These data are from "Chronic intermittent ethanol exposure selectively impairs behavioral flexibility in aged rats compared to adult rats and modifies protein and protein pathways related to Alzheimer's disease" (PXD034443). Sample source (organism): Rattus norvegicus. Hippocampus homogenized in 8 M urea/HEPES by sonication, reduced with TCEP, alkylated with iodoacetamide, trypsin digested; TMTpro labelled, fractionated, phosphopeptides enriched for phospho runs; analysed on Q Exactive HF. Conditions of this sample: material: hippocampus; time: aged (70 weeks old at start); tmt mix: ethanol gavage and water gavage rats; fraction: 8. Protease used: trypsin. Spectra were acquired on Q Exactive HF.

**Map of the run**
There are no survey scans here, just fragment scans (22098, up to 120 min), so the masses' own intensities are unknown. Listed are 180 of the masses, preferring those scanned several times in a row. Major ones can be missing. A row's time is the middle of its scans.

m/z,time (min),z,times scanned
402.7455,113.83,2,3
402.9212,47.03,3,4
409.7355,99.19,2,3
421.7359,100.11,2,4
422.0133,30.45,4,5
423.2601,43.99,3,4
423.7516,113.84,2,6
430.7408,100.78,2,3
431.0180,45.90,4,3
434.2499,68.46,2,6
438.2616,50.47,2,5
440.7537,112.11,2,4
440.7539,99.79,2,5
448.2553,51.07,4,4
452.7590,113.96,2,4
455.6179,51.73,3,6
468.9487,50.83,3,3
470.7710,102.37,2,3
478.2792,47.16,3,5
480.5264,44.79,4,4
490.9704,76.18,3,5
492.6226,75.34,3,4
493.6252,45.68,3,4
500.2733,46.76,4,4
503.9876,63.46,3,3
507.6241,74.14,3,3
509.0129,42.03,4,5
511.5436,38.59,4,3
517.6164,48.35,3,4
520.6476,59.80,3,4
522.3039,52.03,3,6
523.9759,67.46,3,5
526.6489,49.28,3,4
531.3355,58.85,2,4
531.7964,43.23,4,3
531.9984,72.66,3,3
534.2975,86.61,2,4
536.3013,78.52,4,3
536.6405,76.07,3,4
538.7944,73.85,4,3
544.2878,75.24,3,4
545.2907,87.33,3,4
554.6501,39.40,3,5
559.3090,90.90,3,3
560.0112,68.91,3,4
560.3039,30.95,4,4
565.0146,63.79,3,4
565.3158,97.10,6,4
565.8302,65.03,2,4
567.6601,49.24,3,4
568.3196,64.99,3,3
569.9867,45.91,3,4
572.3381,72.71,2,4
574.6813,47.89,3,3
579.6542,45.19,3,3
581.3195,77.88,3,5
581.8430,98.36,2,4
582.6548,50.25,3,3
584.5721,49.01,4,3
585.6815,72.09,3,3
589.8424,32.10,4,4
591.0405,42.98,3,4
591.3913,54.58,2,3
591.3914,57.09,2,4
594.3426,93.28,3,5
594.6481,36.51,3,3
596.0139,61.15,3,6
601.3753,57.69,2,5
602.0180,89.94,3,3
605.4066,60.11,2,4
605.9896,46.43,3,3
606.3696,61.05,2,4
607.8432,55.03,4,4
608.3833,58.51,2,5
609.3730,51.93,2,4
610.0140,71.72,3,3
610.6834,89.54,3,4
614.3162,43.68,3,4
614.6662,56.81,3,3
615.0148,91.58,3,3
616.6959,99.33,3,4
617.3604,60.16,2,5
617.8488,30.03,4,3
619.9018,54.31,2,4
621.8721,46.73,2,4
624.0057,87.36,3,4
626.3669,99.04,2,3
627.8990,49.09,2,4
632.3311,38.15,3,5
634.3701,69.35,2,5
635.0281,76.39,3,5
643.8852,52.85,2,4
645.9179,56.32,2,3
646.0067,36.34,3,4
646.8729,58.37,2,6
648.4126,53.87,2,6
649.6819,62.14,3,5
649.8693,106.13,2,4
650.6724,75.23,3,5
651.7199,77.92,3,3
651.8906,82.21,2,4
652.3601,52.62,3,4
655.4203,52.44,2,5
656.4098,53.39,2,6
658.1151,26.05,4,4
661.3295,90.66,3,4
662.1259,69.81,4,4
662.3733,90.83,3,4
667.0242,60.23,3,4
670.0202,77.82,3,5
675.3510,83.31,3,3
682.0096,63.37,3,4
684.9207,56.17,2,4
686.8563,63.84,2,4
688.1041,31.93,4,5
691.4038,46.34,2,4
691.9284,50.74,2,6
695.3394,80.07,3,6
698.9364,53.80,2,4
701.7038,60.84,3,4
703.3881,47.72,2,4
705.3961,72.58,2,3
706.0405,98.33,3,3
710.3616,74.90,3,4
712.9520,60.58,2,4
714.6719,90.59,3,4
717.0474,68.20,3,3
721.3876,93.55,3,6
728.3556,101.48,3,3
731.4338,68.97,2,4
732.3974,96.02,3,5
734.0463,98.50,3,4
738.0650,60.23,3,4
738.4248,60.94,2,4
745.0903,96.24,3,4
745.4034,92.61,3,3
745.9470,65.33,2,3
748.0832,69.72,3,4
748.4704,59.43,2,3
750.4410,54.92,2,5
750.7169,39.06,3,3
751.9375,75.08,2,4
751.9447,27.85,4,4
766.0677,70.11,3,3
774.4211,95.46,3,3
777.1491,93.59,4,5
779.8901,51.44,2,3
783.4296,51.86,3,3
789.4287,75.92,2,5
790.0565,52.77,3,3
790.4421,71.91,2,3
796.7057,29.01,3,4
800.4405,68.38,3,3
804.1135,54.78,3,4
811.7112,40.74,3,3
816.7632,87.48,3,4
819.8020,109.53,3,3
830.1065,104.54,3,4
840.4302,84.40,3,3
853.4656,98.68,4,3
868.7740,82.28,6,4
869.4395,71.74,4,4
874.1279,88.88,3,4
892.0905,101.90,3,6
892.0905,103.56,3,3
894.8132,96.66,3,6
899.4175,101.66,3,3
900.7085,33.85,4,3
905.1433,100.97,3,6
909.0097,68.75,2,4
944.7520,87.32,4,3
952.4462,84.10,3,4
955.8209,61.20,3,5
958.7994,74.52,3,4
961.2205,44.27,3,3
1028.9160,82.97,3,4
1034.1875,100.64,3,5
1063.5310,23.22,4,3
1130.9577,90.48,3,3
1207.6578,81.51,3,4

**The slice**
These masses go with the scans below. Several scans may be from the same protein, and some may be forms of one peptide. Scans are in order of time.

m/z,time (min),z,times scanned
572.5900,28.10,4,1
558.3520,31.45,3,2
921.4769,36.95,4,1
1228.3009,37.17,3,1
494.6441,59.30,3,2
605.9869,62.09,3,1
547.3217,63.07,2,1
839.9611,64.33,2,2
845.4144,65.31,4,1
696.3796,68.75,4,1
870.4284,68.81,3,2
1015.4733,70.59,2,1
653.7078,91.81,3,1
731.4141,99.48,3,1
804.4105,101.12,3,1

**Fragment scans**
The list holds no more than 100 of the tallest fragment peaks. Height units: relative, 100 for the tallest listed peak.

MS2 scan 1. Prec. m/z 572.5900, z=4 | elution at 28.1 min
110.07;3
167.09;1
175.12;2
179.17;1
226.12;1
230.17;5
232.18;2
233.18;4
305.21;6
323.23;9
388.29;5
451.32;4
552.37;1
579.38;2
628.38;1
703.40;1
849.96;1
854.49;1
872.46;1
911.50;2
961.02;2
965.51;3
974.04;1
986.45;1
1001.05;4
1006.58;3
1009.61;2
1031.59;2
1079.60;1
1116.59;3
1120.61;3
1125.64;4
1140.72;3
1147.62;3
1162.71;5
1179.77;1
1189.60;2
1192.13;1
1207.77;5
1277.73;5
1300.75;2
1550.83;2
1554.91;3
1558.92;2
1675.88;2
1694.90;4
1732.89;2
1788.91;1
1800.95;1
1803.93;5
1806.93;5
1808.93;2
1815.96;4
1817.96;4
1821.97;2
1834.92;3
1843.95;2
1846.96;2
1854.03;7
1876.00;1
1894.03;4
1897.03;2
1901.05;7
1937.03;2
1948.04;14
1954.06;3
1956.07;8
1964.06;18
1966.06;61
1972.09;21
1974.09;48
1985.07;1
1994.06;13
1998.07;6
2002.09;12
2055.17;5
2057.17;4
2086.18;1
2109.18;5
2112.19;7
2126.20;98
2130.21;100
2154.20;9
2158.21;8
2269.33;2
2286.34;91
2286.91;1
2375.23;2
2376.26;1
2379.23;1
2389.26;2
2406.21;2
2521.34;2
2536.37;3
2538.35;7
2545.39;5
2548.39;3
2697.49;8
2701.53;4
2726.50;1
Best candidate: [TMTpro]-K[TMTpro]GTDDK[TMTpro]EQK[TMTpro] + a sodium ion in place of a proton (+21.982 Da) (site open), 40%; alternatively anything else, 60%
Explained peaks:
- 305.21: intact tag
- 451.32: y1+
- 579.38: y2+
- 1125.64: b5+
- 1162.71: y4+
- 1277.73: y5+
- 1550.83: y8+

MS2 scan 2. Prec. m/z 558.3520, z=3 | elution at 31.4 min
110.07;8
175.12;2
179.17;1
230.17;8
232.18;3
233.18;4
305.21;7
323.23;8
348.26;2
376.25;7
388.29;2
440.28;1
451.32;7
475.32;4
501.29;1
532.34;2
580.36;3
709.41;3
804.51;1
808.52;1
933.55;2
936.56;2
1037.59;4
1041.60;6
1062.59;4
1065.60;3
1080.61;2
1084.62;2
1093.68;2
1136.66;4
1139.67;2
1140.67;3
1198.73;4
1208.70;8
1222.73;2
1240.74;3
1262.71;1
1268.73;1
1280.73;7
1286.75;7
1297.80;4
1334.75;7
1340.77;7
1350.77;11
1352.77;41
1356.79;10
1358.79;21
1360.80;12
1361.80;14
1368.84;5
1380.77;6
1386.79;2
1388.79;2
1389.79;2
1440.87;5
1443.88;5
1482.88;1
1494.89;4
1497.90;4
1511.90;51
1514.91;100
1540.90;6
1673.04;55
Best candidate: [TMTpro]-AVGK[TMTpro]EEK[TMTpro], 90%
Explained peaks:
- 305.21: intact tag
- 348.26: a1+
- 376.25: b1+
- 451.32: y1+
- 475.32: b2+
- 532.34: b3+
- 580.36: y2+
- 709.41: y3+
- 1093.68: b5+
- 1198.73: y5+
- 1222.73: b6+
- 1297.80: y6+
- 1673.04: parent+

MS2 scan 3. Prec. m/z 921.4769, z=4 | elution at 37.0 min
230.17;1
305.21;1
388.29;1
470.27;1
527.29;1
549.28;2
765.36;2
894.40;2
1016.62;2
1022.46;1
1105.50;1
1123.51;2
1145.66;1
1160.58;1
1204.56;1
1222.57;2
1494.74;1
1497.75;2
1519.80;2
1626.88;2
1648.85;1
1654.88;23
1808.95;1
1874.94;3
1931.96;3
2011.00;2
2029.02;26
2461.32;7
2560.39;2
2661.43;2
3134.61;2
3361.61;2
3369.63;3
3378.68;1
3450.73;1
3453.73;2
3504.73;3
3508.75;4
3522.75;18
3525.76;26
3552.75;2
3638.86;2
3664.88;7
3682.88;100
Best candidate: [TMTpro]-EDSEEQTVK[TMTpro]PGPEEGTSEEGK[TMTpro]GPPTR, 99%
Explained peaks:
- 305.21: intact tag
- 470.27: y4+
- 527.29: y5+
- 549.28: b2+
- 765.36: b4+
- 894.40: b5+
- 1016.62: y7+
- 1022.46: b6+
- 1105.50: b7-H2O+
- 1123.51: b7+
- 1145.66: y8+
- 1204.56: b8-H2O+
- 1222.57: b8+
- 1519.80: y12+
- 1626.88: a9+
- 1648.85: y13+
- 1654.88: b9+
- 1808.95: b11+
- 1874.94: y15+
- 1931.96: y16+
- 2011.00: y17-H2O+
- 2029.02: y17+
- 2461.32: y18+
- 2560.39: y19+
- 2661.43: y20+
- 3134.61: y24+
- 3508.75: b25+
- 3682.88: parent+

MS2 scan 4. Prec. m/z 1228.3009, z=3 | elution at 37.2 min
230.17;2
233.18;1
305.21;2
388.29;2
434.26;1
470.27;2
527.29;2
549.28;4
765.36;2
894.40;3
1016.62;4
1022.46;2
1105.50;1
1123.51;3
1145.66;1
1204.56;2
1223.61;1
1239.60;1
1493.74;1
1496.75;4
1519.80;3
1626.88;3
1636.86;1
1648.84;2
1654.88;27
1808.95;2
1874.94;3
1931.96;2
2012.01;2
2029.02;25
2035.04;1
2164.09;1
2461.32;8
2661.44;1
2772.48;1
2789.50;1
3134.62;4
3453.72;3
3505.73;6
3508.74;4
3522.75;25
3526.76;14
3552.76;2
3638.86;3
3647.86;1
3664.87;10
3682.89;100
Same neutral mass as scan 3, in a different charge state and at about the same time. Recurring here: that scan's y12+, y13+, y15+, y16+, y17+, y18+, y20+ and y24+.
Best candidate: [TMTpro]-EDSEEQTVK[TMTpro]PGPEEGTSEEGK[TMTpro]GPPTR, 99%
Explained peaks:
- 305.21: intact tag
- 434.26: b1+
- 470.27: y4+
- 527.29: y5+
- 549.28: b2+
- 765.36: b4+
- 894.40: b5+
- 1016.62: y7+
- 1022.46: b6+
- 1105.50: b7-H2O+
- 1123.51: b7+
- 1145.66: y8+
- 1204.56: b8-H2O+
- 1519.80: y12+
- 1626.88: a9+
- 1636.86: b9-H2O+
- 1648.84: y13+
- 1654.88: b9+
- 1808.95: b11+
- 1874.94: y15+
- 1931.96: y16+
- 2012.01: y17-NH3+
- 2029.02: y17+
- 2035.04: b13+
- 2164.09: b14+
- 2461.32: y18+
- 2661.44: y20+
- 2772.48: y21-NH3+
- 2789.50: y21+
- 3134.62: y24+
- 3682.89: parent+

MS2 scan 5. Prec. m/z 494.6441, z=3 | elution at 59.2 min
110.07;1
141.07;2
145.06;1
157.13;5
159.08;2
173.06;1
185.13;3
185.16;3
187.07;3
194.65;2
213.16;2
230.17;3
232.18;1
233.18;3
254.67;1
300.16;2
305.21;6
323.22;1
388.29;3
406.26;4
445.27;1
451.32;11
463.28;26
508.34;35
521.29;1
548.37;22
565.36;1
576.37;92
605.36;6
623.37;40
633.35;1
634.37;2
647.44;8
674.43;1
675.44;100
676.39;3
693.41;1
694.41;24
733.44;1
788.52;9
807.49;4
Best candidate: [TMTpro]-TGIVLAN[Deamidated]GK[TMTpro], 99%
Explained peaks:
- 145.06: internal N[Deamidated]G-CO
- 157.13: internal LA-CO
- 159.08: internal AN[Deamidated]-CO
- 173.06: internal N[Deamidated]G
- 185.13: internal LA
- 185.16: internal IV-CO
- 187.07: internal AN[Deamidated]
- 213.16: internal IV
- 254.67: y2++
- 300.16: internal LAN[Deamidated]
- 305.21: intact tag
- 406.26: b1+
- 445.27: b2-H2O+
- 451.32: y1+
- 463.28: b2+
- 508.34: y2+
- 548.37: a3+
- 576.37: b3+
- 605.36: y3-H2O+
- 623.37: y3+
- 647.44: a4+
- 675.44: b4+
- 676.39: y4-H2O+
- 694.41: y4+
- 788.52: b5+
- 807.49: y5+

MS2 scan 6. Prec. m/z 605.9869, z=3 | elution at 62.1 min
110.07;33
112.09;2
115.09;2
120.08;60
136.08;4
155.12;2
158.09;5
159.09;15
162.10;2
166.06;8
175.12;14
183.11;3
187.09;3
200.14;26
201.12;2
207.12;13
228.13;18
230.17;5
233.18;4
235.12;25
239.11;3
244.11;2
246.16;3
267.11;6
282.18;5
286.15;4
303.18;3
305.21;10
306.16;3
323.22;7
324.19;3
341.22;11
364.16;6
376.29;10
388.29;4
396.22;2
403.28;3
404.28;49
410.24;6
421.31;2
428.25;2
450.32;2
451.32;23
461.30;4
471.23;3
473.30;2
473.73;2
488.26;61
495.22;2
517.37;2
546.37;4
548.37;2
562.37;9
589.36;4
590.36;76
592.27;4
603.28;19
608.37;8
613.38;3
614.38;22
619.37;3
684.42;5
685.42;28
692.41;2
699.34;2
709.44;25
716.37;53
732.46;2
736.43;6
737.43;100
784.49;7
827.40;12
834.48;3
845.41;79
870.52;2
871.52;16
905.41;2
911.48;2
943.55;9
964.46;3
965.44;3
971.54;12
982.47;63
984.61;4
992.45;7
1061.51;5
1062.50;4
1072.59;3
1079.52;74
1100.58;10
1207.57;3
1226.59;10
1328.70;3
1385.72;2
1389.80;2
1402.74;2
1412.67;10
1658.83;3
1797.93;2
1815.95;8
Best candidate: [TMTpro]-VWFPHELDGQGAR, 99%
Explained peaks:
- 110.07: H immonium
- 112.09: R-NH3 immonium
- 120.08: F immonium
- 158.09: y1-NH3+
- 159.09: W immonium
- 175.12: y1+
- 207.12: internal PH-CO
- 235.12: internal PH
- 239.11: internal HE-CO
- 246.16: y2+
- 267.11: internal HE
- 286.15: y3-NH3+
- 303.18: y3+
- 305.21: intact tag
- 364.16: internal PHE
- 376.29: a1+
- 404.28: b1+
- 471.23: y5-NH3+
- 488.26: y5+
- 495.22: internal HELD
- 562.37: a2+
- 590.36: b2+
- 592.27: internal PHELD
- 603.28: y6+
- 699.34: y7-NH3+
- 709.44: a3+
- 716.37: y7+
- 737.43: b3+
- 827.40: y8-H2O+
- 834.48: b4+
- 845.41: y8+
- 943.55: a5+
- 964.46: y9-H2O+
- 965.44: y9-NH3+
- 971.54: b5+
- 982.47: y9+
- 1061.51: y10-H2O+
- 1062.50: y10-NH3+
- 1072.59: a6+
- 1079.52: y10+
- 1100.58: b6+
- 1226.59: y11+
- 1328.70: b8+
- 1385.72: b9+
- 1412.67: y12+
- 1815.95: parent+

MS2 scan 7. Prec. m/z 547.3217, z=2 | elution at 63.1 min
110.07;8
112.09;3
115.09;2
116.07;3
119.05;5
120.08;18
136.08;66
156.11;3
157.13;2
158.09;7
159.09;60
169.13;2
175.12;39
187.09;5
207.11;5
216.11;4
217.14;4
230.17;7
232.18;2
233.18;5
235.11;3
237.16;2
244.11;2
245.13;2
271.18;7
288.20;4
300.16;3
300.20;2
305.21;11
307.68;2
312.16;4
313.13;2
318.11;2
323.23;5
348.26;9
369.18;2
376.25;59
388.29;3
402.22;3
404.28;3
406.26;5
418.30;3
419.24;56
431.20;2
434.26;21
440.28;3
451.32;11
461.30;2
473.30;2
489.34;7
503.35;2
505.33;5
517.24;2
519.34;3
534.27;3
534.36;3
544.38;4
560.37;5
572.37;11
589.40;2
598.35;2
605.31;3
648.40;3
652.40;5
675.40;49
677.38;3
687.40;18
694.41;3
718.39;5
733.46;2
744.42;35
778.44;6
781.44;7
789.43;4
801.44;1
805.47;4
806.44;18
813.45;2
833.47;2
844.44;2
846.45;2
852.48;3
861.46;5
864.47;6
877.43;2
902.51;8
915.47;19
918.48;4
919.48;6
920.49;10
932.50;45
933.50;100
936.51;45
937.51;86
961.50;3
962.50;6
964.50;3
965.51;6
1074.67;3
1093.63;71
Best candidate: [TMTpro]-AIADMLR, 99%
Explained peaks:
- 112.09: R-NH3 immonium
- 158.09: y1-NH3+
- 175.12: y1+
- 271.18: y2-NH3+
- 288.20: y2+
- 300.16: internal IAD
- 305.21: intact tag
- 318.11: internal ADM
- 348.26: a1+
- 376.25: b1+
- 402.22: y3-NH3+
- 419.24: y3+
- 431.20: internal IADM
- 489.34: b2+
- 517.24: y4-NH3+
- 534.27: y4+
- 560.37: b3+
- 605.31: y5+
- 675.40: b4+
- 718.39: y6+
- 778.44: a5+
- 806.44: b5+
- 1093.63: parent+

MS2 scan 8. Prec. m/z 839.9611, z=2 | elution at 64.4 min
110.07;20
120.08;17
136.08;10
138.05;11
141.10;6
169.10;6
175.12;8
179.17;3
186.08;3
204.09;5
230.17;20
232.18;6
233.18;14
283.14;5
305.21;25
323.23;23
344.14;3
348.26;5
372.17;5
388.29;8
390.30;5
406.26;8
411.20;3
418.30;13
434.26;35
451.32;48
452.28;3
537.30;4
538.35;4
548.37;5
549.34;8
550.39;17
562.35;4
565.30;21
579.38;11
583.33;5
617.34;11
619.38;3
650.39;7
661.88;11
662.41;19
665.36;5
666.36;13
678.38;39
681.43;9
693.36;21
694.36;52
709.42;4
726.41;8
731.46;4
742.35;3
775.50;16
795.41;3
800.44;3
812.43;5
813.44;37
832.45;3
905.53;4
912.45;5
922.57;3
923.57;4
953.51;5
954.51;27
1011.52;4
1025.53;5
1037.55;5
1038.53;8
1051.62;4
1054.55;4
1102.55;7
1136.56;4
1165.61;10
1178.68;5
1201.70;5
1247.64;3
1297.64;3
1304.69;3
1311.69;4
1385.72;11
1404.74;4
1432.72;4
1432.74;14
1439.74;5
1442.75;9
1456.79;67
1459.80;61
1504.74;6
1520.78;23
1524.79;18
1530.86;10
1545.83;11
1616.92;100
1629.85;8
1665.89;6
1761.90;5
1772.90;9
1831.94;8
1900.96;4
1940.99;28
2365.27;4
Best candidate: [TMTpro]-EMQFLM[Oxidation]QK[TMTpro], 99%
Explained peaks:
- 120.08: F immonium
- 305.21: intact tag
- 406.26: a1+
- 434.26: b1+
- 451.32: y1+
- 537.30: a2+
- 562.35: y2-NH3+
- 565.30: b2+
- 579.38: y2+
- 662.41: y3-CH4SO+
- 665.36: a3+
- 693.36: b3+
- 726.41: y3+
- 775.50: y4-CH4SO+
- 922.57: y5-CH4SO+
- 953.51: b5+

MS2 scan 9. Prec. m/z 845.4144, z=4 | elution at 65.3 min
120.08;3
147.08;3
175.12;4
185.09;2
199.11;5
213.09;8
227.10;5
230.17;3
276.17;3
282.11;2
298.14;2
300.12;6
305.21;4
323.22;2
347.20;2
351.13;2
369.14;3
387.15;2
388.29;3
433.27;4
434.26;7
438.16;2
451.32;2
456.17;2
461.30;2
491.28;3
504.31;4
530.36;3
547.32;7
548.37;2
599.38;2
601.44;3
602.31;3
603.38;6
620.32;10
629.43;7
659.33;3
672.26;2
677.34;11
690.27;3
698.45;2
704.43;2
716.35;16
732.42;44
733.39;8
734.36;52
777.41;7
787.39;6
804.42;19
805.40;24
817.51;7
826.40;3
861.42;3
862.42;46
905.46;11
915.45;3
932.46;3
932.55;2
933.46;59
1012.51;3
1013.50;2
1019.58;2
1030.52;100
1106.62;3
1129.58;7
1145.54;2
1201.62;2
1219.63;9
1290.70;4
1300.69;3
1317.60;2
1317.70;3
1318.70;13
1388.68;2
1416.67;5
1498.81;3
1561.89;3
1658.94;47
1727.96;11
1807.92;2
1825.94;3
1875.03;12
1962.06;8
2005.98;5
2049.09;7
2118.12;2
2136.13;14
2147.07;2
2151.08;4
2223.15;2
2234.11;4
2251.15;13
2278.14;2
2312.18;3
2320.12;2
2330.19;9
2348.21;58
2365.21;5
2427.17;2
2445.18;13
Best candidate: [TMTpro]-EGEGGAGAPDSSSFS[Phospho]PK[TMTpro]VPEAGESLATR, 98%
Explained peaks:
- 120.08: F immonium
- 175.12: y1+
- 185.09: internal PD-CO
- 199.11: internal PE-CO
- 213.09: internal PD
- 227.10: internal PE
- 276.17: y2+
- 282.11: internal PDS-H2O
- 298.14: internal PEA
- 300.12: internal PDS
- 305.21: intact tag
- 347.20: y3+
- 387.15: internal PDSS
- 434.26: b1+
- 491.28: b2+
- 530.36: internal PK[TMTpro]
- 547.32: y5+
- 602.31: b3-H2O+
- 620.32: b3+
- 629.43: internal PK[TMTpro]V
- 659.33: b4-H2O+
- 677.34: b4+
- 733.39: y7+
- 734.36: b5+
- 787.39: b6-H2O+
- 804.42: y8+
- 805.40: b6+
- 862.42: b7+
- 905.46: a8+
- 915.45: b8-H2O+
- 933.46: b8+
- 1012.51: b9-H2O+
- 1013.50: y10-NH3+
- 1030.52: b9+
- 1129.58: y11+
- 1145.54: b10+
- 1416.67: b23++
- 1561.89: y12+
- 1658.94: y13+
- 1727.96: y14-H3PO4+
- 1807.92: y14-H2O+
- 1825.94: y14+
- 1875.03: y15-H3PO4+
- 1962.06: y16-H3PO4+
- 2049.09: y17-H3PO4+
- 2136.13: y18-H3PO4+
- 2147.07: y17+
- 2234.11: y18+
- 2251.15: b18-H3PO4+
- 2348.21: b19-H3PO4+

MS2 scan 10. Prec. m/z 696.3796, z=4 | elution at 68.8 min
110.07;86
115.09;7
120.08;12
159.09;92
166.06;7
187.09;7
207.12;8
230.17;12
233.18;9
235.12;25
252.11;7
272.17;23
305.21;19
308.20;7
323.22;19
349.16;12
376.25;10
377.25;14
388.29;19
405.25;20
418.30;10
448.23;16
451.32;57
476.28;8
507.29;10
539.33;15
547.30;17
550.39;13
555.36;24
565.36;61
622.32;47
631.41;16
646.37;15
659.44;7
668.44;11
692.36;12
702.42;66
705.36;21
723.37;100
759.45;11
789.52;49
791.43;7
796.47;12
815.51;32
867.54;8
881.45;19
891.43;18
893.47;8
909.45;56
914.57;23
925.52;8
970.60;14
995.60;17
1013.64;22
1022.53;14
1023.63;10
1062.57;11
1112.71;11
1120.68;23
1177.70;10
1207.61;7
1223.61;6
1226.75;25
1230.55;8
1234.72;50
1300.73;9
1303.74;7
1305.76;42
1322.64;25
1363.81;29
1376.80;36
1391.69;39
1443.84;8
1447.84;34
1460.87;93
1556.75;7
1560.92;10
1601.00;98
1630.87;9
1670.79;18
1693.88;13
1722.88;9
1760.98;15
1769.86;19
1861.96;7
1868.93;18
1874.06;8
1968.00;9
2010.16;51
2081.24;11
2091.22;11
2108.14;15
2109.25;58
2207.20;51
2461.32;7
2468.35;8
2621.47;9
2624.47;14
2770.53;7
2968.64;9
Best candidate: [TMTpro]-AMDTWLNADPHNVVVLHNK[TMTpro], 99%
Explained peaks:
- 110.07: H immonium
- 159.09: W immonium
- 207.12: internal PH-CO
- 235.12: internal PH
- 252.11: internal HN
- 305.21: intact tag
- 349.16: internal PHN
- 376.25: b1+
- 448.23: internal PHNV
- 451.32: y1+
- 507.29: b2+
- 547.30: internal PHNVV
- 565.36: y2+
- 622.32: b3+
- 646.37: internal PHNVVV
- 702.42: y3+
- 705.36: b4-H2O+
- 723.37: b4+
- 815.51: y4+
- 881.45: a5+
- 891.43: b5-H2O+
- 909.45: b5+
- 914.57: y5+
- 1013.64: y6+
- 1022.53: b6+
- 1112.71: y7+
- 1207.61: b8+
- 1226.75: y8+
- 1322.64: b9+
- 1363.81: y9+
- 1443.84: y10-NH3+
- 1460.87: y10+
- 1556.75: b11+
- 1670.79: b12+
- 1760.98: y13+
- 1769.86: b13+
- 1868.93: b14+
- 1874.06: y14+
- 1968.00: b15+

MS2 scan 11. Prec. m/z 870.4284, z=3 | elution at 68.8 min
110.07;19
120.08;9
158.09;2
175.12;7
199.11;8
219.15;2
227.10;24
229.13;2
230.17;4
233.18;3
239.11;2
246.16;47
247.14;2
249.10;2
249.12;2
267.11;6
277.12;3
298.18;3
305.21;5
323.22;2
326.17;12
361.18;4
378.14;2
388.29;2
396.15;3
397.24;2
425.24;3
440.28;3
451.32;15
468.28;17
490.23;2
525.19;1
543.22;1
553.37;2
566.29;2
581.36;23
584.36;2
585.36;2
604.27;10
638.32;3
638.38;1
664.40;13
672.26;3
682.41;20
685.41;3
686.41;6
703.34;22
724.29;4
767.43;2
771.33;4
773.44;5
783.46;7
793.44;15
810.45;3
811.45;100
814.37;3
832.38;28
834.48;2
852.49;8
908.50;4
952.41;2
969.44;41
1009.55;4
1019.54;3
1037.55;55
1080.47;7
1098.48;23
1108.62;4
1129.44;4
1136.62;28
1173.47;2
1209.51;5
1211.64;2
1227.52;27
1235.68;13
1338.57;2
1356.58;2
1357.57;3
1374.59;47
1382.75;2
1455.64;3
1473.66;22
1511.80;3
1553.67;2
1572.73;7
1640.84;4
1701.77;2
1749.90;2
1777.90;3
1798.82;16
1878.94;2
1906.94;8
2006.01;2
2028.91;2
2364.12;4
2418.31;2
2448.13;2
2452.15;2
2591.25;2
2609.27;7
Best candidate: [TMTpro]-YITEPEVVFEEHEVNEDAR, 99%
Explained peaks:
- 110.07: H immonium
- 120.08: F immonium
- 158.09: y1-NH3+
- 175.12: y1+
- 199.11: internal EP-CO
- 219.15: internal VF-CO
- 227.10: internal EP
- 229.13: y2-NH3+
- 239.11: internal EH-CO
- 246.16: y2+
- 247.14: internal VF
- 249.10: internal EH-H2O
- 249.12: internal FE-CO
- 267.11: internal EH
- 277.12: internal FE
- 305.21: intact tag
- 326.17: internal PEV
- 361.18: y3+
- 378.14: internal EEH-H2O
- 396.15: internal EEH
- 425.24: internal PEVV
- 440.28: a1+
- 468.28: b1+
- 490.23: y4+
- 525.19: internal EEHE
- 543.22: internal FEEH
- 553.37: a2+
- 581.36: b2+
- 604.27: y5+
- 664.40: b3-H2O+
- 682.41: b3+
- 703.34: y6+
- 783.46: a4+
- 793.44: b4-H2O+
- 811.45: b4+
- 814.37: y7-H2O+
- 832.38: y7+
- 908.50: b5+
- 952.41: y8-NH3+
- 969.44: y8+
- 1009.55: a6+
- 1019.54: b6-H2O+
- 1037.55: b6+
- 1080.47: y9-H2O+
- 1098.48: y9+
- 1108.62: a7+
- 1136.62: b7+
- 1209.51: y10-H2O+
- 1227.52: y10+
- 1235.68: b8+
- 1356.58: y11-H2O+
- 1357.57: y11-NH3+
- 1374.59: y11+
- 1382.75: b9+
- 1455.64: y12-H2O+
- 1473.66: y12+
- 1511.80: b10+
- 1572.73: y13+
- 1640.84: b11+
- 1701.77: y14+
- 1749.90: a12+
- 1777.90: b12+
- 1798.82: y15+
- 1878.94: a13+
- 1906.94: b13+
- 2006.01: b14+
- 2028.91: y17+
- 2364.12: b17+
- 2609.27: parent+

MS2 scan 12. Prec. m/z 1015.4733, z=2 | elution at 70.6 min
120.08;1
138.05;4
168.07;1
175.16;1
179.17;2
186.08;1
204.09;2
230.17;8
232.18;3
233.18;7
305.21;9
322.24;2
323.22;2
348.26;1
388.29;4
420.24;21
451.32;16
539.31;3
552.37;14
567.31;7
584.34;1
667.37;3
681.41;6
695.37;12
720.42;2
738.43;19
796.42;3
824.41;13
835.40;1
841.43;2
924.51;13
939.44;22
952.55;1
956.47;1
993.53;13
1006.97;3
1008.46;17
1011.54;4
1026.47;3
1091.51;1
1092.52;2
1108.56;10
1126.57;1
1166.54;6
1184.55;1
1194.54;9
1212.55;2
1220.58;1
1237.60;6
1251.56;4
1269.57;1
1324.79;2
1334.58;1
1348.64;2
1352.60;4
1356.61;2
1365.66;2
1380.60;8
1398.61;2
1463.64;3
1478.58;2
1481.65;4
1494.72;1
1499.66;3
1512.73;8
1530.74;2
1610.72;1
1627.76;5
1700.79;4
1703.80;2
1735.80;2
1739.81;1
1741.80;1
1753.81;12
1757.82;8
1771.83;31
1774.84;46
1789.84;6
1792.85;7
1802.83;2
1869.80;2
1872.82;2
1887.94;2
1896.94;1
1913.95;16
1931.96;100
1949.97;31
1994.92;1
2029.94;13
Best candidate: [TMTpro]-DFQEDS[Phospho]WGETK[TMTpro], 99%
Explained peaks:
- 120.08: F immonium
- 305.21: intact tag
- 420.24: b1+
- 451.32: y1+
- 539.31: a2+
- 552.37: y2+
- 567.31: b2+
- 667.37: a3+
- 681.41: y3+
- 695.37: b3+
- 720.42: y4-H2O+
- 738.43: y4+
- 796.42: a4+
- 824.41: b4+
- 924.51: y5+
- 939.44: b5+
- 993.53: y6-H3PO4+
- 1006.97: parent-NH3++
- 1008.46: b6-H3PO4+
- 1091.51: y6+
- 1108.56: y7-H3PO4+
- 1194.54: b7-H3PO4+
- 1237.60: y8-H3PO4+
- 1251.56: b8-H3PO4+
- 1365.66: y9-H3PO4+
- 1380.60: b9-H3PO4+
- 1463.64: y9+
- 1478.58: b9+
- 1481.65: b10-H3PO4+
- 1512.73: y10-H3PO4+
- 2029.94: parent+

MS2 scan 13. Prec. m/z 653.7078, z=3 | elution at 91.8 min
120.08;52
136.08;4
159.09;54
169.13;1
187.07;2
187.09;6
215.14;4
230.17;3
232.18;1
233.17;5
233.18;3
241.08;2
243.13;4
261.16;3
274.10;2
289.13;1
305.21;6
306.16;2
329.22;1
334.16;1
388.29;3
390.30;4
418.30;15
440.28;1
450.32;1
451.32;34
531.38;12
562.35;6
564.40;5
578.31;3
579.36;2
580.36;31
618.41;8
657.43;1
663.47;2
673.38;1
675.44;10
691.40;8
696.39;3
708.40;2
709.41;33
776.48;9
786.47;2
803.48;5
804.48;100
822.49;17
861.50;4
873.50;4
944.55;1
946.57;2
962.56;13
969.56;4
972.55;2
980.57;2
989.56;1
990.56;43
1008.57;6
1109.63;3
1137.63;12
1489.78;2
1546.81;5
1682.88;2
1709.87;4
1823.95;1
Best candidate: [TMTpro]-IISGEWFLEEK[TMTpro], 99%
Explained peaks:
- 120.08: F immonium
- 159.09: W immonium
- 187.07: internal GE
- 215.14: internal LE-CO
- 233.17: internal FL-CO
- 243.13: internal LE
- 261.16: internal FL
- 274.10: internal SGE
- 305.21: intact tag
- 306.16: internal WF-CO
- 334.16: internal WF
- 390.30: a1+
- 418.30: b1+
- 451.32: y1+
- 531.38: b2+
- 562.35: y2-H2O+
- 580.36: y2+
- 618.41: b3+
- 657.43: b4-H2O+
- 675.44: b4+
- 691.40: y3-H2O+
- 709.41: y3+
- 776.48: a5+
- 786.47: b5-H2O+
- 804.48: b5+
- 822.49: y4+
- 962.56: a6+
- 969.56: y5+
- 972.55: b6-H2O+
- 990.56: b6+
- 1109.63: a7+
- 1137.63: b7+

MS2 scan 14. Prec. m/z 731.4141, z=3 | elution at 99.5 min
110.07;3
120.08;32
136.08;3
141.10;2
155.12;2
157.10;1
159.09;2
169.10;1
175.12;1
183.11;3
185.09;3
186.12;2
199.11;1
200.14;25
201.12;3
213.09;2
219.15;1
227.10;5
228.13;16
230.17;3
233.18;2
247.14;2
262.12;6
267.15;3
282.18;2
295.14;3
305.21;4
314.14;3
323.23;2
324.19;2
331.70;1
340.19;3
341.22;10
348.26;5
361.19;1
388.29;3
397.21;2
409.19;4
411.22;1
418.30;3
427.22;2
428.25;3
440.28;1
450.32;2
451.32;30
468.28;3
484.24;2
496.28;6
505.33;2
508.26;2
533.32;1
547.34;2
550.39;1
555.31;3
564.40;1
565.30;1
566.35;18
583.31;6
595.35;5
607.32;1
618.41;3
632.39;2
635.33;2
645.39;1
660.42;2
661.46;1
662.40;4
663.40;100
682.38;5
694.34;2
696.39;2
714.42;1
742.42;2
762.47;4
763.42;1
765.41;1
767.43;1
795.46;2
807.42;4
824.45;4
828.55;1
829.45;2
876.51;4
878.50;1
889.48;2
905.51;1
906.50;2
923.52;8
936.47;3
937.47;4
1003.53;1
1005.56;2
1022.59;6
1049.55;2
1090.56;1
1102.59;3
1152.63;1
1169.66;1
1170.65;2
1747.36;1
Best candidate: NLISPELGVVFFNVPDK[TMTpro], 99%
Explained peaks:
- 120.08: F immonium
- 157.10: internal GV
- 183.11: internal IS-H2O
- 185.09: internal SP
- 199.11: internal PE-CO
- 200.14: a2+
- 201.12: internal IS
- 213.09: internal PD
- 219.15: internal VF-CO
- 227.10: internal PE
- 228.13: b2+
- 247.14: internal VF
- 262.12: internal FN
- 267.15: internal FF-CO
- 295.14: internal FF
- 305.21: intact tag
- 314.14: internal SPE
- 324.19: b3-NH3+
- 340.19: internal PEL
- 341.22: b3+
- 361.19: internal FNV
- 397.21: internal PELG
- 409.19: internal FFN
- 411.22: b4-NH3+
- 427.22: internal ISPE
- 428.25: b4+
- 451.32: y1+
- 496.28: internal PELGV
- 508.26: internal VFFN
- 566.35: y2+
- 595.35: internal PELGVV
- 645.39: y3-H2O+
- 663.40: y3+
- 762.47: y4+
- 767.43: b7+
- 807.42: b8-NH3+
- 824.45: b8+
- 876.51: y5+
- 905.51: b9-H2O+
- 906.50: b9-NH3+
- 923.52: b9+
- 1005.56: b10-NH3+
- 1022.59: b10+
- 1152.63: b11-NH3+
- 1169.66: b11+
- 1170.65: y7+

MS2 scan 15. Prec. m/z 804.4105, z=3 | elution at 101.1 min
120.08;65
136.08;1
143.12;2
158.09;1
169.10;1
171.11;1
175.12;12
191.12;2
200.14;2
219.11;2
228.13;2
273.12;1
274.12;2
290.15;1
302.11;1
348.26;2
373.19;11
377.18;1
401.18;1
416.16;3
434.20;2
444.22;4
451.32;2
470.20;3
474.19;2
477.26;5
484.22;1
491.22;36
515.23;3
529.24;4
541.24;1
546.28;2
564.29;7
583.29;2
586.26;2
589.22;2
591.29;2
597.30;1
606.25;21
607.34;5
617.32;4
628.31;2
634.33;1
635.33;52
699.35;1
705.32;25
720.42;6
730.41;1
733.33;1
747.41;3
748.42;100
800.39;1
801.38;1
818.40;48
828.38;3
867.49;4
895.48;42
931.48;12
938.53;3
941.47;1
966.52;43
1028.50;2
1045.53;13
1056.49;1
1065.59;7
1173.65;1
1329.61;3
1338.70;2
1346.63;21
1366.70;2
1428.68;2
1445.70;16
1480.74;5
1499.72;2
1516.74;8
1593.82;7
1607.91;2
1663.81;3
Best candidate: [TMTpro]-GDSALFAVN[Ammonia-loss]GFNILVDGGSDR, 70%; alternatively anything else, 30%
Explained peaks:
- 120.08: F immonium
- 143.12: internal AV-CO
- 158.09: y1-NH3+
- 171.11: internal AV
- 175.12: y1+
- 191.12: internal FA-CO
- 200.14: internal NI-CO
- 219.11: internal FA
- 228.13: internal NI
- 273.12: y2-NH3+
- 290.15: y2+
- 302.11: internal N[Ammonia-loss]GF
- 377.18: y3+
- 401.18: internal VN[Ammonia-loss]GF
- 416.16: internal N[Ammonia-loss]GFN
- 434.20: y4+
- 474.19: y5-NH3+
- 477.26: b2+
- 491.22: y5+
- 546.28: b3-H2O+
- 564.29: b3+
- 589.22: y6-NH3+
- 606.25: y6+
- 607.34: a4+
- 617.32: b4-H2O+
- 635.33: b4+
- 705.32: y7+
- 720.42: a5+
- 730.41: b5-H2O+
- 748.42: b5+
- 800.39: y8-H2O+
- 801.38: y8-NH3+
- 818.40: y8+
- 867.49: a6+
- 895.48: b6+
- 931.48: y9+
- 938.53: a7+
- 966.52: b7+
- 1028.50: y10-NH3+
- 1045.53: y10+
- 1065.59: b8+
- 1329.61: y13-NH3+
- 1338.70: a11+
- 1346.63: y13+
- 1366.70: b11+
- 1428.68: y14-NH3+
- 1445.70: y14+
- 1480.74: b12+
- 1499.72: y15-NH3+
- 1516.74: y15+
- 1593.82: b13+
- 1663.81: y16+

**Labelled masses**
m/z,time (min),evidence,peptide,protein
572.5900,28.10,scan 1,[TMTpro]-K[TMTpro]GTDDK[TMTpro]EQK[TMTpro] with a sodium ion in place of a proton (+21.982 Da) (unlocalised) (only a guess),"Map1a, if the peptide is right"
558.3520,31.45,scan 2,[TMTpro]-AVGK[TMTpro]EEK[TMTpro],Map1a
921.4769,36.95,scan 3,[TMTpro]-EDSEEQTVK[TMTpro]PGPEEGTSEEGK[TMTpro]GPPTR,Map1a
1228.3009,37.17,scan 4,[TMTpro]-EDSEEQTVK[TMTpro]PGPEEGTSEEGK[TMTpro]GPPTR,Map1a
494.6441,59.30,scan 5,[TMTpro]-TGIVLAN[Deamidated]GK[TMTpro],Map1a
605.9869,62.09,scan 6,[TMTpro]-VWFPHELDGQGAR,Map1a
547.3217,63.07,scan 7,[TMTpro]-AIADMLR,Tln1
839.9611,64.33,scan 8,[TMTpro]-EMQFLM[Oxidation]QK[TMTpro],Map1a
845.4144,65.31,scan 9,[TMTpro]-EGEGGAGAPDSSSFS[Phospho]PK[TMTpro]VPEAGESLATR,Map1a
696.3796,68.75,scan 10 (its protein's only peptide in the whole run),[TMTpro]-AMDTWLNADPHNVVVLHNK[TMTpro],Tns1 (rests on one peptide)
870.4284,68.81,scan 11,[TMTpro]-YITEPEVVFEEHEVNEDAR,Grsf1
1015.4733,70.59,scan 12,[TMTpro]-DFQEDS[Phospho]WGETK[TMTpro],Map1a
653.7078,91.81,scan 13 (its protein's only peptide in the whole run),[TMTpro]-IISGEWFLEEK[TMTpro],Sytl5 (rests on one peptide)
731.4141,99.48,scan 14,NLISPELGVVFFNVPDK[TMTpro],Map1a
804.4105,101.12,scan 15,[TMTpro]-GDSALFAVN[Ammonia-loss]GFNILVDGGSDR (uncertain),"Map1a, if the peptide is right"

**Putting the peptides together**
- Scans 2, 3, 4, 5, 6, 8, 9, 12 and 14: 8 peptides of Microtubule-associated protein 1A (Map1a, P34926). These scans cover residues 126-142, 211-218, 227-235, 935-941, 1017-1027, 1035-1060, 1673-1685 and 1883-1910 of its 2774 residues. Scans 1 and 15 may belong here too.